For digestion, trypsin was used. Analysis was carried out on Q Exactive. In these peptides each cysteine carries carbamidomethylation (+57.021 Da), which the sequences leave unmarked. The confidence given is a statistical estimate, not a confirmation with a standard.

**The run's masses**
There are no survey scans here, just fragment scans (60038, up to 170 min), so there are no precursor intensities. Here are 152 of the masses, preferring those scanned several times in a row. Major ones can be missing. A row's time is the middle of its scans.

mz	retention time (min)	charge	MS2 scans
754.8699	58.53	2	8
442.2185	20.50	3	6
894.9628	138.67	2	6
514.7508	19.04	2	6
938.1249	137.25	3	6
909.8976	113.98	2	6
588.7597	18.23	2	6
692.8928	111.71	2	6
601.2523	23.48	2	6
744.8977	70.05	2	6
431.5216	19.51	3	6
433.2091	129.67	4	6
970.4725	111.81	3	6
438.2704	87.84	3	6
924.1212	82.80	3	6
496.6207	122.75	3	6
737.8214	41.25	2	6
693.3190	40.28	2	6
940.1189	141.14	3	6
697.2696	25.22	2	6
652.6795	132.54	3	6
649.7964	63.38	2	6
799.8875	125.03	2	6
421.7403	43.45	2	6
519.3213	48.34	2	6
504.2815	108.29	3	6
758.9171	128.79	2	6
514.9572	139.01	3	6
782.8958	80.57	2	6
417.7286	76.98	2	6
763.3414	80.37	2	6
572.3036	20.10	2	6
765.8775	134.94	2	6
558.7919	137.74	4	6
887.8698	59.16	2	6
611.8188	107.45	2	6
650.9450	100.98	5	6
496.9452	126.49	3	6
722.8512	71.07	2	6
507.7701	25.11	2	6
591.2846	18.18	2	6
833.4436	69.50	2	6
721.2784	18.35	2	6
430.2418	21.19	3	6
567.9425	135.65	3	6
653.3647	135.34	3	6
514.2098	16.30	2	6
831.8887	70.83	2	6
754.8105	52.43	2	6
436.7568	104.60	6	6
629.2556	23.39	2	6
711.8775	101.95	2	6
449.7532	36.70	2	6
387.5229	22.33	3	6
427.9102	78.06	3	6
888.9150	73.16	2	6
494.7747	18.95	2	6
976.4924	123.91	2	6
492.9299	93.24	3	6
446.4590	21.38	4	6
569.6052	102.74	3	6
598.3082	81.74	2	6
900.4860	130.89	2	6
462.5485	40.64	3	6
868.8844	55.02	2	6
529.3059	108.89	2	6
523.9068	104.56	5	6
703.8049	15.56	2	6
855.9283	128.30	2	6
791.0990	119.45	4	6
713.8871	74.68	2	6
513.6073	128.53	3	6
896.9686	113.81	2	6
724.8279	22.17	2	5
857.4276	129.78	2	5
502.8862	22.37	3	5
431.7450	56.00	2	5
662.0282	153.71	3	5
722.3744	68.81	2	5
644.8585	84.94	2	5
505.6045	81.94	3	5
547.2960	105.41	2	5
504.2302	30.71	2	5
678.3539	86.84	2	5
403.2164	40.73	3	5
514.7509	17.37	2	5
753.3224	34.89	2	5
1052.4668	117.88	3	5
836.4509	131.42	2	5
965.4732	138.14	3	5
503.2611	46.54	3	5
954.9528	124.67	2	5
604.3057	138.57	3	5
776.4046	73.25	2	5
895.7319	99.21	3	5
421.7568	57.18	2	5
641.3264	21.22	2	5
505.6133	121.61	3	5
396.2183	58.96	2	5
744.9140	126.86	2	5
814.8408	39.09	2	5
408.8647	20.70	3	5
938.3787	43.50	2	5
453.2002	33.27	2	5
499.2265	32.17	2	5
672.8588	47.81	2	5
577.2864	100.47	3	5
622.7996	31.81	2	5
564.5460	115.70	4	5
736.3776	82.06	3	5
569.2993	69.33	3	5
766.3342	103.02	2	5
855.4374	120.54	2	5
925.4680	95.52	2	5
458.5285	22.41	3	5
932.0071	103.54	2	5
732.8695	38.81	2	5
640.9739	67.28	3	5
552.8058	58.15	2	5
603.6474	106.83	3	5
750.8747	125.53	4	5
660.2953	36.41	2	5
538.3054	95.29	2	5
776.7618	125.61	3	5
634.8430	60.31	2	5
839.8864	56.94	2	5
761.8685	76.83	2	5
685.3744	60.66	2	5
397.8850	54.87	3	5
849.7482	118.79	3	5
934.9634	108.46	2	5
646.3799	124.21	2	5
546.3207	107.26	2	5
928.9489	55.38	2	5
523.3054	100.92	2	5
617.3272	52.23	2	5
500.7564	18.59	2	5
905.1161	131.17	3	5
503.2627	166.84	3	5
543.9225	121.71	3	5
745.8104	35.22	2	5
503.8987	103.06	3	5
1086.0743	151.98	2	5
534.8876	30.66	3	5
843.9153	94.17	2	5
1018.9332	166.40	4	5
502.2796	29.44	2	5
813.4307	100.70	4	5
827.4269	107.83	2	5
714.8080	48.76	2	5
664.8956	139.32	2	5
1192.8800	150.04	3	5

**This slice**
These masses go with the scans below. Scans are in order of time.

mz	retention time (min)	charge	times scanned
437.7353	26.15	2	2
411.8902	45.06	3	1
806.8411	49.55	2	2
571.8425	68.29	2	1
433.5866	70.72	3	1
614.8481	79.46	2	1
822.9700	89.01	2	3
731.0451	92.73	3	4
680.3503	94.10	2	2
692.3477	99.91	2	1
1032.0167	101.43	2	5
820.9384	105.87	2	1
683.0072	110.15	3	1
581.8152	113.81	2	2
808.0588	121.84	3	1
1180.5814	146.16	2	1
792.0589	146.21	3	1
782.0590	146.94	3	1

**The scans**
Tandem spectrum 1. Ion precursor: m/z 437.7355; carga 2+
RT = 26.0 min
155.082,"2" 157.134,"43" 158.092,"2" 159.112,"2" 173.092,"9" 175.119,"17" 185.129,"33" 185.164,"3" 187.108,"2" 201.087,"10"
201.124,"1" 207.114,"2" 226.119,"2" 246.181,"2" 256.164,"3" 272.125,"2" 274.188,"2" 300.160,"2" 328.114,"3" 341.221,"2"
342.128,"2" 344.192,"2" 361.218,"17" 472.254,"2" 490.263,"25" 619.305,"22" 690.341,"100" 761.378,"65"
Sequence: IAAEESVR, 99%
Fragment ions: a2 157.13, y1-17 158.09, internal SV-28 159.11, internal AE-28 173.09, y1 175.12, b2 185.13, internal SV 187.11, internal AE 201.09, b3 256.16, internal AAE 272.13, y2 274.19, y3-17 344.19, y3 361.22, y4-18 472.25, y4 490.26, y5 619.31, y6 690.34, y7 761.38

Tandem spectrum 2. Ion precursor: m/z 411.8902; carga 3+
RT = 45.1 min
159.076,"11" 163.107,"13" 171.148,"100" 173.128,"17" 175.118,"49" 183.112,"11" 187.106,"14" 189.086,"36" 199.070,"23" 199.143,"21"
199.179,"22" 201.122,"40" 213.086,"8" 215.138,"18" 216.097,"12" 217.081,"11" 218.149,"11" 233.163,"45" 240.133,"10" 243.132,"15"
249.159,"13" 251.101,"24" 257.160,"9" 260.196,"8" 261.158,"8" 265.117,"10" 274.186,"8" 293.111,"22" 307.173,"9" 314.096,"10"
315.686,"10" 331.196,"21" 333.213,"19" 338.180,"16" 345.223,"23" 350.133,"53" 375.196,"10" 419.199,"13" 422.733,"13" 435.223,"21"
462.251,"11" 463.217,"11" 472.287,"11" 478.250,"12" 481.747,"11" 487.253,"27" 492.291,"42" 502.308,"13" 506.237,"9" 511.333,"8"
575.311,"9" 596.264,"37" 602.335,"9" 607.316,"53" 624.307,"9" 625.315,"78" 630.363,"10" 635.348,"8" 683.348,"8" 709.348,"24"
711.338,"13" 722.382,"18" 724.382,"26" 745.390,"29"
Sequence: FLEVDQAK[Methyl]NR, 85%
Fragment ions: y1 175.12, a2 233.16, b2 261.16, y5-17^2 307.17, y5^2 315.69, y7^2 422.73, y8-18^2 478.25, y8^2 487.25, y4 502.31, y5 630.36, y6 745.39

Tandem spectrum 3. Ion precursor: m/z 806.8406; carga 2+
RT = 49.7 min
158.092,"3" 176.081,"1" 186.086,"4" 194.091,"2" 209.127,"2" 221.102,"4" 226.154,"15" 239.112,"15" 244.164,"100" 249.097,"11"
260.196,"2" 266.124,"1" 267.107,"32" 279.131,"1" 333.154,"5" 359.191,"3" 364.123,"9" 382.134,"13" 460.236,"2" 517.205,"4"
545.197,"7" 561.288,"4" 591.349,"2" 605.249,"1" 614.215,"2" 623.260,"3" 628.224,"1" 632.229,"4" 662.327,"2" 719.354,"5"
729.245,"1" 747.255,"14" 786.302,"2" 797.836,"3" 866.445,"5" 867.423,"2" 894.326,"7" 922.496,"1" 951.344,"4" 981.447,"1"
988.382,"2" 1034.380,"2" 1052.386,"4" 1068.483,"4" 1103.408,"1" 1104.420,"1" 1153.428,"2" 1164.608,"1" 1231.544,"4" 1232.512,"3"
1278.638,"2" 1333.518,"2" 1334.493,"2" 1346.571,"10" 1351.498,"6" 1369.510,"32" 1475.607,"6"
Sequence: HEDYSDFGTTTDPK, 99%
Fragment ions: y2-18 226.15, a2 239.11, y2 244.16, b2-18 249.10, b2 267.11, y3 359.19, b3-18 364.12, b3 382.13, y4 460.24, a4 517.21, b4 545.20, y5 561.29, b5-18 614.22, b5 632.23, y6 662.33, y7 719.35, b6-18 729.25, b6 747.26, p-18^2 797.84, b7 894.33, b8 951.34, y9 981.45, b9-18 1034.38, b9 1052.39, y10 1068.48, b10 1153.43, y11 1231.54, y12 1346.57, b12-18 1351.50, b12 1369.51, y13 1475.61

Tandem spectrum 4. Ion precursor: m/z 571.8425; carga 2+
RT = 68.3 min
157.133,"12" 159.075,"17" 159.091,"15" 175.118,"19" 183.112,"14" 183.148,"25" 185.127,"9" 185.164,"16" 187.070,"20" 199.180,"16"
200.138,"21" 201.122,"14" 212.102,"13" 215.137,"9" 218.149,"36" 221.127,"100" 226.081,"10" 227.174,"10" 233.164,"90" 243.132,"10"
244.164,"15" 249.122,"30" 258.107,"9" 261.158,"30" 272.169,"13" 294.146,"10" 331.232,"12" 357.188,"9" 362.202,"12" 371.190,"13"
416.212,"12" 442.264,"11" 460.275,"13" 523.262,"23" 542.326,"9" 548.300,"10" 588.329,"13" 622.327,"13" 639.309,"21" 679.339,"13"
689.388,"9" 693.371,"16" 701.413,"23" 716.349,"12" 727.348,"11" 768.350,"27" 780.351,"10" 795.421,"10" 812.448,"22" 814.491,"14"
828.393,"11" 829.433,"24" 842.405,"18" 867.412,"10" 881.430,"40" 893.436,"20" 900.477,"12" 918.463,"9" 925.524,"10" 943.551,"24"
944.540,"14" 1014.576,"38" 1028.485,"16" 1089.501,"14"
Sequence: KAELLQEIAK, 99%
Fragment ions: b2-17 183.11, b2 200.14, y2-17 201.12, y2 218.15, y3 331.23, internal LQE 371.19, b4 442.26, y4 460.28, y5 588.33, y6 701.41, b7-17 795.42, b7 812.45, y7 814.49, b8 925.52, y8 943.55, y9 1014.58

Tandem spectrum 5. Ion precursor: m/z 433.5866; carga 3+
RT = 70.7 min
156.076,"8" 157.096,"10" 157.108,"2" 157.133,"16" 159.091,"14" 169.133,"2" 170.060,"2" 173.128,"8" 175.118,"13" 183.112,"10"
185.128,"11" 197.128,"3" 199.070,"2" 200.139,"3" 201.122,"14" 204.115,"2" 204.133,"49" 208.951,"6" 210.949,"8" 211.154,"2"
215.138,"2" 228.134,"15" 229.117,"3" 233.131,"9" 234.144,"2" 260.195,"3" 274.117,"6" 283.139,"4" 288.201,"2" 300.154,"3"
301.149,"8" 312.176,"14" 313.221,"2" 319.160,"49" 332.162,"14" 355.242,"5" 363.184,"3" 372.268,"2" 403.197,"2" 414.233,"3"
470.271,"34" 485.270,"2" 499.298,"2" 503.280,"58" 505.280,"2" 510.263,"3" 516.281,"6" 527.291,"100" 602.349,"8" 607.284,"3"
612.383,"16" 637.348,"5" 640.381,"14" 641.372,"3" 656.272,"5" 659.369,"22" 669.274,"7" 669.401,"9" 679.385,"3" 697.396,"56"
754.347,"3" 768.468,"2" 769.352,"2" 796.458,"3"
Sequence: RVVDGLGVAIDGK, 99%
Fragment ions: internal GV 157.10, internal AI-28 157.13, internal AI 185.13, internal ID-28 201.12, y2 204.13, internal GLG 228.13, internal ID 229.12, internal AID 300.15, y3-18 301.15, b6-17^2 312.18, y3 319.16, b3 355.24, y4-18 414.23, b4 470.27, y5-18 485.27, a5 499.30, y5 503.28, b5-17 510.26, b5 527.29, y6 602.35, a6 612.38, b6 640.38, y7 659.37, a7 669.40, b7-18 679.39, b7 697.40, a8 768.47, b8 796.46

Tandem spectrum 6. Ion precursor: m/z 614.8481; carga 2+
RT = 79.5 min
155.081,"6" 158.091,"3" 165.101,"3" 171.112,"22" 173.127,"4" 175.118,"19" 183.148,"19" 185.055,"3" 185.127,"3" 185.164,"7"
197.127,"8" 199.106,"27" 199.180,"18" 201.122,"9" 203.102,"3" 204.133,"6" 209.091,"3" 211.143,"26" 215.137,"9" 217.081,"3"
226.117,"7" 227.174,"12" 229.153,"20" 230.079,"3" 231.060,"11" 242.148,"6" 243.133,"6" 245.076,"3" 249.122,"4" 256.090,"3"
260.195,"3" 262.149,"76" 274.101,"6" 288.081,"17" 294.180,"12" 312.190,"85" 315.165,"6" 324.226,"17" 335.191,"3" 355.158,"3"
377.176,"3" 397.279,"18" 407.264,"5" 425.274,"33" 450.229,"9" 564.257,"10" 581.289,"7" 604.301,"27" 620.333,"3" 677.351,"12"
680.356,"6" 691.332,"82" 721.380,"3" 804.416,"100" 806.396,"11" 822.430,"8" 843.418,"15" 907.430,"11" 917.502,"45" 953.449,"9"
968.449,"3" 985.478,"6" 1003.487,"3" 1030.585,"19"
Sequence: TPLIISGAVDSR, 99%
Fragment ions: y1-17 158.09, a2 171.11, internal IS-28 173.13, y1 175.12, internal PL-28 183.15, b2 199.11, internal LI-28 199.18, internal IS 201.12, internal PL 211.14, internal LI 227.17, y2 262.15, b3-18 294.18, b3 312.19, internal SGAV 315.17, internal PLI 324.23, y3 377.18, a4 397.28, b4-18 407.26, b4 425.27, y6 604.30, y7 691.33, y8 804.42, y9 917.50, y10 1030.59

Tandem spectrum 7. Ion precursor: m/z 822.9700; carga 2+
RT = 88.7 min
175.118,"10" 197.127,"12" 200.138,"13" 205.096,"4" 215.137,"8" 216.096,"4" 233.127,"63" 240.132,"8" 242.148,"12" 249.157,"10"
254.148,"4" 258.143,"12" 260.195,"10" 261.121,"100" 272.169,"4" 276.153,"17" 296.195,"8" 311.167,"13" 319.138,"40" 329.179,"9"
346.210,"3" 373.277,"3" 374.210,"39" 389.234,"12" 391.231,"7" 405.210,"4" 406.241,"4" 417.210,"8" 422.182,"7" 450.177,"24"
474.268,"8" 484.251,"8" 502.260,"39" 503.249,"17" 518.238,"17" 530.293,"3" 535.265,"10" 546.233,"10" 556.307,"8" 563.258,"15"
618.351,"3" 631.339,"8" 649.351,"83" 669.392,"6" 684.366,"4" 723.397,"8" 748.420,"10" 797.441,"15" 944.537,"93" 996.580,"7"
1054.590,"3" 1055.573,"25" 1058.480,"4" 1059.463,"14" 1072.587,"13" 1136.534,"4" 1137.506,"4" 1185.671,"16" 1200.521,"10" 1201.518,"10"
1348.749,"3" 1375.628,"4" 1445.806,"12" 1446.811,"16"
Sequence: AKPYIQPVVPYIEK, 99%
Fragment ions: b2 200.14, y2-18 258.14, y2 276.15, internal PVV 296.20, y3 389.23, internal YIQ 405.21, internal PYIQ 502.26, internal PYIE 503.25, y4-17 535.27, b5-17 556.31, y5-18 631.34, y5 649.35, internal PVVPYI 669.39, b6-17 684.37, y12^2 723.40, y6 748.42, y8 944.54, b9 996.58, y9-18 1054.59, y9-17 1055.57, y9 1072.59, y10 1185.67, y11 1348.75, y12 1445.81, y12+i 1446.81

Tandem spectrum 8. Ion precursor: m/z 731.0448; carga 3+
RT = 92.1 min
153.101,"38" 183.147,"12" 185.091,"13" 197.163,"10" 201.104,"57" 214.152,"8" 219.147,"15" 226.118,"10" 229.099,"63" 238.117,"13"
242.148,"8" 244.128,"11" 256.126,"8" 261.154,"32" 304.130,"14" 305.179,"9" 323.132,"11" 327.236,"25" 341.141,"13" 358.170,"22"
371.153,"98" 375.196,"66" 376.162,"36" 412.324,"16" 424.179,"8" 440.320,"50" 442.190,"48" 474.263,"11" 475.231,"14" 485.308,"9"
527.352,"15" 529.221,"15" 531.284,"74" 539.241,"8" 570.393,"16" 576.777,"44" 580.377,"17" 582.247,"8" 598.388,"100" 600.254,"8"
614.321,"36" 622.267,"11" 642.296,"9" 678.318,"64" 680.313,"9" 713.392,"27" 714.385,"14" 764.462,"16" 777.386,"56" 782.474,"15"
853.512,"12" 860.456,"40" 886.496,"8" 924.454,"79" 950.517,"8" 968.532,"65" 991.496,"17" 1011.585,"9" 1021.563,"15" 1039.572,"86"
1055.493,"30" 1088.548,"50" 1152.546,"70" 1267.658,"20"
Sequence: KVVISAPSADAPMFVM[Oxidation]GVNNK, 99%
Fragment ions: internal PS 185.09, internal PM-28 201.10, internal PM 229.10, internal SAP-18 238.12, y2-17 244.13, internal SAP 256.13, y2 261.15, internal VM[Oxidation]G 304.13, b3 327.24, y3-17 358.17, internal PSAD 371.15, y3 375.20, a4 412.32, b4 440.32, internal PSADA 442.19, y4 474.26, internal PMFV 475.23, b5 527.35, y5 531.28, internal PSADAP 539.24, a6 570.39, y10^2 576.78, b6-18 580.38, b6 598.39, y6-64 614.32, internal PMFVM[Oxidation] 622.27, y6 678.32, y7-64 713.39, b8-18 764.46, y7 777.39, b8 782.47, b9 853.51, y8-64 860.46, y8 924.45, b10-18 950.52, b10 968.53, y9-64 991.50, b11-18 1021.56, b11 1039.57, y9 1055.49, y10-64 1088.55, y10 1152.55, b13 1267.66

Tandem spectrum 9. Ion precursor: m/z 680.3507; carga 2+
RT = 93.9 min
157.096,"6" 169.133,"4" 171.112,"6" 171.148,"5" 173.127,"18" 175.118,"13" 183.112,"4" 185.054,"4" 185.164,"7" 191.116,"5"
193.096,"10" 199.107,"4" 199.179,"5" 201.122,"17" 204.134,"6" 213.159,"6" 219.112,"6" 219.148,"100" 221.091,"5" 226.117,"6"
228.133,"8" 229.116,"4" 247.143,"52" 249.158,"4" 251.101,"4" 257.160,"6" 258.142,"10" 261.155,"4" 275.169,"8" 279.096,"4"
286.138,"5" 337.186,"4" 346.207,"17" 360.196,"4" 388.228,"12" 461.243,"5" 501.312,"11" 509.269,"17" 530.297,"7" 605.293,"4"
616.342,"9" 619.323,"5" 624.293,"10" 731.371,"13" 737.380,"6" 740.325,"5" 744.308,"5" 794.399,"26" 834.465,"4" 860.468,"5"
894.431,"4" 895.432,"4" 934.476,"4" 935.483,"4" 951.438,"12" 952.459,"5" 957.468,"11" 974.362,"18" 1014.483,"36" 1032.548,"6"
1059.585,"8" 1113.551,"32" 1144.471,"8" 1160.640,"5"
Sequence: FVVGYGLDYAQK, 99%
Fragment ions: internal VG 157.10, internal GL 171.11, internal GY-28 193.10, internal LD-28 201.12, a2 219.15, internal GY 221.09, internal LD 229.12, b2 247.14, internal DY-28 251.10, y2-18 257.16, y2-17 258.14, y2 275.17, internal DY 279.10, internal GLD 286.14, b3 346.21, y4 509.27, y5 624.29, y6 737.38, y7 794.40, y8 957.47, b9 1014.48, y10 1113.55

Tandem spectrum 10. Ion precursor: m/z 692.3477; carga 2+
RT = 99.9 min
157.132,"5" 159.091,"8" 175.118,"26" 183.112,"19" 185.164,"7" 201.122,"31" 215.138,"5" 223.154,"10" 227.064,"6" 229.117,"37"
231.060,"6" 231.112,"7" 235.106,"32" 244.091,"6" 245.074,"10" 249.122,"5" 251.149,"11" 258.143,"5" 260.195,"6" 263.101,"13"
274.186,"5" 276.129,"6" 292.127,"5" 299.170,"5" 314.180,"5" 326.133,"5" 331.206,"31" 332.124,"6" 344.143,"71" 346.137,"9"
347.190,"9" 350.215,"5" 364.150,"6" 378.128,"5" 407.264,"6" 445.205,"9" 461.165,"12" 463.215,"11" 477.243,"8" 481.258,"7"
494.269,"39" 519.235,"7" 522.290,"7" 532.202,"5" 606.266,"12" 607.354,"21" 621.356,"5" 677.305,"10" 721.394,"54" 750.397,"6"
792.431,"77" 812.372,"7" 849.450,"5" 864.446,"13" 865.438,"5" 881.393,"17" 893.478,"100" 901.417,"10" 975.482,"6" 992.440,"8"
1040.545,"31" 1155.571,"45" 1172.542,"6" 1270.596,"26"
Sequence: no peptide assigned

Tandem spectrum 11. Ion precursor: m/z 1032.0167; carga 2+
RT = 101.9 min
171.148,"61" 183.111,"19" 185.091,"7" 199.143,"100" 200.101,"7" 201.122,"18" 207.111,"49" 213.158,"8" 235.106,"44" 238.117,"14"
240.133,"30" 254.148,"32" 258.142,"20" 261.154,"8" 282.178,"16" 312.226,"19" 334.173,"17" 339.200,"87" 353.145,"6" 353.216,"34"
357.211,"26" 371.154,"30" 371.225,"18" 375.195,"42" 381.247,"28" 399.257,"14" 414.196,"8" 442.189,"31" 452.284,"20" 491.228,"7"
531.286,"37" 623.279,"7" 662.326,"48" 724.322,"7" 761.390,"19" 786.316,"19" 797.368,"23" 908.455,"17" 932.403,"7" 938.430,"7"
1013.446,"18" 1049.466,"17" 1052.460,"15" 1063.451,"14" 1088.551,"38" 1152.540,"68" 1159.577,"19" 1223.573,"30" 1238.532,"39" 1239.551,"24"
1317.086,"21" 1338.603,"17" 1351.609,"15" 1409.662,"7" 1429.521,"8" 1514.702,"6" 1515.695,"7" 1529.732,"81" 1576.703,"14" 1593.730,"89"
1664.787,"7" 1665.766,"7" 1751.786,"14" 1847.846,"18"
Against scan 8, this peptide measures about 128.09 Da lighter. Shared peaks include that scan's y2, y3, y5 and y10. Moved by the same mass: that scan's b3 to 199.14 (b2 here), b4 to 312.23 (b3 here), b5 to 399.26 (b4 here).
Sequence: VVISAPSADAPM[Oxidation]FVMGVNNK, 99%
Fragment ions: a2 171.15, internal IS-18 183.11, internal PS 185.09, b2 199.14, internal IS 201.12, internal VI 213.16, y2 261.15, b3 312.23, internal PSAD 371.15, internal VISA 371.23, y3 375.20, b4-18 381.25, b4 399.26, internal PSADA 442.19, b5-18 452.28, internal PM[Oxidation]FV 491.23, y5 531.29, y6 662.33, y7 761.39, y15^2 797.37, y8 908.46, y10-64 1088.55, y10 1152.54, y11-64 1159.58, y11 1223.57, y12 1338.60, y13 1409.66, b15-18 1514.70, b15-18+i 1515.70, y15-64 1529.73, y15-17 1576.70, y15 1593.73, y16 1664.79, y17 1751.79, y18-17 1847.85

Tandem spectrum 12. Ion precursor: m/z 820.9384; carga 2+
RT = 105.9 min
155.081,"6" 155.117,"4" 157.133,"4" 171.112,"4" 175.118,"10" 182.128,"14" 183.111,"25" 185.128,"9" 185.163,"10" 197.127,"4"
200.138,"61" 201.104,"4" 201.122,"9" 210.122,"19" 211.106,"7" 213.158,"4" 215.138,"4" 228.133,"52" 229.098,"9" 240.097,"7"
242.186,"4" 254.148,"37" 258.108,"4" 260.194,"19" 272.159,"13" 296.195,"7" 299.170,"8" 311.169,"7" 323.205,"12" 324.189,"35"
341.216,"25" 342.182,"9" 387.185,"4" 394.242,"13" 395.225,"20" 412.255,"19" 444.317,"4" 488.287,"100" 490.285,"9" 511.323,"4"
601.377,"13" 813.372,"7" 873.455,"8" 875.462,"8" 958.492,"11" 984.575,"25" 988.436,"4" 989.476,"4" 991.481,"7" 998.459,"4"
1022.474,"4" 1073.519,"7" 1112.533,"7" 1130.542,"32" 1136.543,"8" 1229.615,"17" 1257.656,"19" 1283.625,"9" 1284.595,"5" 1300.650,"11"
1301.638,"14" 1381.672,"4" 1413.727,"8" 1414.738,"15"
Sequence: QVIAVGDGANDIPMLK, 99%
Fragment ions: internal IA-28 157.13, internal AV 171.11, internal IA 185.13, internal VI-28 185.16, a2 200.14, internal PM-28 201.10, b2-18 210.12, b2-17 211.11, internal VI 213.16, b2 228.13, internal PM 229.10, y2-18 242.19, y2 260.19, b3-18 323.21, b3-17 324.19, b3 341.22, internal IPM 342.18, b4-18 394.24, b4-17 395.23, b4 412.26, y4 488.29, b5 511.32, y5 601.38, y9 958.49, b11-18 1022.47, y10 1073.52, y11-18 1112.53, y11 1130.54, b12-17 1136.54, y12 1229.62, y13-17 1283.63, y13 1300.65, b14 1381.67, y14 1413.73

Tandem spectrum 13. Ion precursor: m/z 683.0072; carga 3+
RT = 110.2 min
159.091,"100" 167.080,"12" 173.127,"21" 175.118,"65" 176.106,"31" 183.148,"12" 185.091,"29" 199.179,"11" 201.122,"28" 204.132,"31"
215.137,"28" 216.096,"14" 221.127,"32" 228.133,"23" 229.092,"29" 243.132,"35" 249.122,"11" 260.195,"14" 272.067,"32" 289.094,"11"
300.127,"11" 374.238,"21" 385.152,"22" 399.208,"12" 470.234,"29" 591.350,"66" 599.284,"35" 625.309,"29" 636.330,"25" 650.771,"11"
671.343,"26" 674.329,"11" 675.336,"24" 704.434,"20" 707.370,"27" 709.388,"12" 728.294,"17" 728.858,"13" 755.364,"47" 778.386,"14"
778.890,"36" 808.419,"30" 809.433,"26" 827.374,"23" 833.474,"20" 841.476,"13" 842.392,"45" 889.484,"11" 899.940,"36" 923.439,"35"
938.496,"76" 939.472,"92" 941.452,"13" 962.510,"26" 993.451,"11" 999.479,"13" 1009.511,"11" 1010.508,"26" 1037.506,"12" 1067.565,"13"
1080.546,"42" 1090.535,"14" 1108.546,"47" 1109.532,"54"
Sequence: FTGWVDVPLAPSGVAESHR + a sodium ion in place of a proton (+21.982 Da) (site open), 90%
Fragment ions: imm. W 159.09, y1 175.12, a2 221.13, internal GVA 228.13, b2 249.12, y3 399.21, y9^2 470.23, y5 599.28, b6 728.29, y14^2 728.86, y15^2 778.39, b7 827.37, y17^2 899.94, y9 939.47, y18-18^2 941.45, a9 1009.51, y10 1010.51, b9 1037.51, a10 1080.55, b10-18 1090.54, b10 1108.55

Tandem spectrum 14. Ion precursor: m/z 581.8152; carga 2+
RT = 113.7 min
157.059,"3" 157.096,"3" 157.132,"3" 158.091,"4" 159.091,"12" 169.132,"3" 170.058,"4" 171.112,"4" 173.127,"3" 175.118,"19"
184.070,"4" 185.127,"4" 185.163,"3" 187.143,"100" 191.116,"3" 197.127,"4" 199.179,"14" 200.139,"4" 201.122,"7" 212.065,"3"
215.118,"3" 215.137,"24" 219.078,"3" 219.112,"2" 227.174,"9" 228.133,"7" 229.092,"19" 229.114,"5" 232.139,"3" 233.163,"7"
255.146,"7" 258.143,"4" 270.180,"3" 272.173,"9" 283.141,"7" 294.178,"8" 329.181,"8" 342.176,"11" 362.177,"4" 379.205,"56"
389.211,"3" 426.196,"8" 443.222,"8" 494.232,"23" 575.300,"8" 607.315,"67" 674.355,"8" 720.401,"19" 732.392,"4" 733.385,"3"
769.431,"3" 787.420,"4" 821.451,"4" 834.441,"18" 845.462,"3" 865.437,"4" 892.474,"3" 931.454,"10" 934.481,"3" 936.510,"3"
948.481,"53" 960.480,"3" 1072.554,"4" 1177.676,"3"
Sequence: TLNNLLDFGR, 99%
Fragment ions: y1-17 158.09, y1 175.12, a2 187.14, b2-18 197.13, internal LL-28 199.18, internal LN-28 200.14, b2 215.14, internal LL 227.17, internal LN 228.13, internal NN 229.09, y2 232.14, b3 329.18, internal LNN 342.18, y3-17 362.18, y3 379.21, b4-17 426.20, b4 443.22, y4 494.23, y5 607.32, y6 720.40, y7 834.44, y8-17 931.45, y8 948.48

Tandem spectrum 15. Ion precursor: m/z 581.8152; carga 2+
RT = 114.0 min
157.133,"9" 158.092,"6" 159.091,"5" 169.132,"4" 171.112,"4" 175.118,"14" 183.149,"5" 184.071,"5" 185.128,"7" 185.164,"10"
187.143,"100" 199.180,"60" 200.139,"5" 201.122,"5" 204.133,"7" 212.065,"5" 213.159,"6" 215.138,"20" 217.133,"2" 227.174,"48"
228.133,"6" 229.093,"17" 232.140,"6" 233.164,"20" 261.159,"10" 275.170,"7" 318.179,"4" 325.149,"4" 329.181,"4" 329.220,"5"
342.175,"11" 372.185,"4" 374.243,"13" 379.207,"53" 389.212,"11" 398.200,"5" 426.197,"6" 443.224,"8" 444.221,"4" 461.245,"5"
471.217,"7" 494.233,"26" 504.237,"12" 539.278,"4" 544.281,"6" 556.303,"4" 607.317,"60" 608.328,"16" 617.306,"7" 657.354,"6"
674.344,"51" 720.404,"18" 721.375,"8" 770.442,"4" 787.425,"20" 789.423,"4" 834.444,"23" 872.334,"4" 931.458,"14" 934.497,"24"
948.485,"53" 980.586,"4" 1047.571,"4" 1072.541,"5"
The same precursor as scan 14 and at about the same time. Shared peaks include scan 14's y1, y2, y3, y4, y5, y6, y7 and y8.
Sequence: TLNNLLDFGR, 99%
Fragment ions: y1-17 158.09, y1 175.12, a2 187.14, internal LL-28 199.18, internal LN-28 200.14, b2 215.14, internal LL 227.17, internal LN 228.13, internal NN 229.09, y2 232.14, b3 329.18, internal LNN 342.18, y3 379.21, b4-17 426.20, b4 443.22, y4 494.23, b5-17 539.28, b5 556.30, y5 607.32, y6 720.40, y7 834.44, y8-17 931.46, y8 948.49

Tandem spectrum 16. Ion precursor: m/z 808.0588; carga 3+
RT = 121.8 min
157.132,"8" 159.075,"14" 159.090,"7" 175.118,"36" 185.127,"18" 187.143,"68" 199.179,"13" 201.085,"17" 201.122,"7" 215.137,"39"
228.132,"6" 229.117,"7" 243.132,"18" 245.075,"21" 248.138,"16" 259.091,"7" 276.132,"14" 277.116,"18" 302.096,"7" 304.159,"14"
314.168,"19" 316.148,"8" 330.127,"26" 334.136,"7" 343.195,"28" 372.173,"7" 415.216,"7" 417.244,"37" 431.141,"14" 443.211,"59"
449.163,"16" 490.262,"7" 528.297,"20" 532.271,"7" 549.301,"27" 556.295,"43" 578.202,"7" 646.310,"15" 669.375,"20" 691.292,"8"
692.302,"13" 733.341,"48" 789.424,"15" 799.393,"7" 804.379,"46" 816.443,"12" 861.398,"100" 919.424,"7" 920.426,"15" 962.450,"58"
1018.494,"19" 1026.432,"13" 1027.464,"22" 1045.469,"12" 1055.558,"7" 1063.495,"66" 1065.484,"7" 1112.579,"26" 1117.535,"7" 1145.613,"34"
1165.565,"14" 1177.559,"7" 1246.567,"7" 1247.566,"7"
Sequence: no reliable match

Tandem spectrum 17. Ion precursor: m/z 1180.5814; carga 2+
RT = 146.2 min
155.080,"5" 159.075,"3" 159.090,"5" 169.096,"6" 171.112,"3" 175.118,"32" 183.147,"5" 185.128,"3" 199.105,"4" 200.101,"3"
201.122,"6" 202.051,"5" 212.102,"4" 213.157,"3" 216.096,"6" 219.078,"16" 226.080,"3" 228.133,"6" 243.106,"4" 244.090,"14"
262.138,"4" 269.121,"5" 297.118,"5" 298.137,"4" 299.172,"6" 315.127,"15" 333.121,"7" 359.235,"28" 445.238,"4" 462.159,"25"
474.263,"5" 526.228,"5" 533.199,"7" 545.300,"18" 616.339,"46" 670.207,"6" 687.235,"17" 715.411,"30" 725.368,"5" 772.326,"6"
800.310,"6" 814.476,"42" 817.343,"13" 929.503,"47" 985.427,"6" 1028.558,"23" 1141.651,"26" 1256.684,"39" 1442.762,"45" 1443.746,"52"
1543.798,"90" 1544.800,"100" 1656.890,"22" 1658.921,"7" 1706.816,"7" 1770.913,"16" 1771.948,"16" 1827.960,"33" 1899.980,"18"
Sequence: no peptide assigned

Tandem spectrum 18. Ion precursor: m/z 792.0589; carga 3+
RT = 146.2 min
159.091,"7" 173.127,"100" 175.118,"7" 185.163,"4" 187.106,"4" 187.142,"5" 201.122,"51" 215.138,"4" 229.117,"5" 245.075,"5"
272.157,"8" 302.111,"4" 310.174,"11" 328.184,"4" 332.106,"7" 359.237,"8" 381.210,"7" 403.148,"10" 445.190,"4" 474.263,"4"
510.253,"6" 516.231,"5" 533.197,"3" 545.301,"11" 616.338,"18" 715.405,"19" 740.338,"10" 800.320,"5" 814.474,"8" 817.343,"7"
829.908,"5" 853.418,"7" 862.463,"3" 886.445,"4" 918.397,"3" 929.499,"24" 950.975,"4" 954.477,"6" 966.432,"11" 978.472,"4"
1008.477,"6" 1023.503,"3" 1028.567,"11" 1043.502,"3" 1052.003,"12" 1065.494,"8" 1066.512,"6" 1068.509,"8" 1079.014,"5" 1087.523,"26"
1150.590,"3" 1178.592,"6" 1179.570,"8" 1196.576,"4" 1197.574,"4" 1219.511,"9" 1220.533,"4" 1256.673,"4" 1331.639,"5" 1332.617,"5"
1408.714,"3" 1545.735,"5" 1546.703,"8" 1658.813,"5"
Sequence: none found

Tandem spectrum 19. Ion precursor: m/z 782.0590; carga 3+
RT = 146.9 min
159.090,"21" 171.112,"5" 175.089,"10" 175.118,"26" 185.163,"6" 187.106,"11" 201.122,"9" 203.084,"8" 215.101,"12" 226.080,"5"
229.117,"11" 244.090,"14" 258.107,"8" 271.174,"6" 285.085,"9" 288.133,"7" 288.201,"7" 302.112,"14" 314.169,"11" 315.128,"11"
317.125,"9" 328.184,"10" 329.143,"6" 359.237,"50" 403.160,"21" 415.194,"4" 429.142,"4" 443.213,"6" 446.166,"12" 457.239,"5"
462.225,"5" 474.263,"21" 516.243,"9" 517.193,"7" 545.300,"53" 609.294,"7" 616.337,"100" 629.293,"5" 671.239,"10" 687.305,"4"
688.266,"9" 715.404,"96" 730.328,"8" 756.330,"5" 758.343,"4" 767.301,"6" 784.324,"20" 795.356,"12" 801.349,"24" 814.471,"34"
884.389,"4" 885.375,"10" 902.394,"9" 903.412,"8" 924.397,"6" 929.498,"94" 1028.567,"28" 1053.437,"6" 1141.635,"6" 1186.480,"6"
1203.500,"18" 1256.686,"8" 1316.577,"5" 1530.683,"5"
Sequence: unassigned

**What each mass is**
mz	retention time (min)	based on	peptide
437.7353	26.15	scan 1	IAAEESVR
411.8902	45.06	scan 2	FLEVDQAK[Methyl]NR
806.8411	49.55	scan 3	HEDYSDFGTTTDPK
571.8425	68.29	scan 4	KAELLQEIAK
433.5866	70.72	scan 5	RVVDGLGVAIDGK
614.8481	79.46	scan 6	TPLIISGAVDSR
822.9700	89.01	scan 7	AKPYIQPVVPYIEK
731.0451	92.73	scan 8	KVVISAPSADAPMFVM[Oxidation]GVNNK
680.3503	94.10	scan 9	FVVGYGLDYAQK
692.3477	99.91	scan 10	unknown
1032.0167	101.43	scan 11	VVISAPSADAPM[Oxidation]FVMGVNNK
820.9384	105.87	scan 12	QVIAVGDGANDIPMLK
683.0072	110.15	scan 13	FTGWVDVPLAPSGVAESHR, carrying a sodium ion in place of a proton (+21.982 Da) at an undetermined site
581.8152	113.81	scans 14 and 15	TLNNLLDFGR
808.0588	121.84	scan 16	unknown
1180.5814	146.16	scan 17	unknown
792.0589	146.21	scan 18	unknown
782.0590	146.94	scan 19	unknown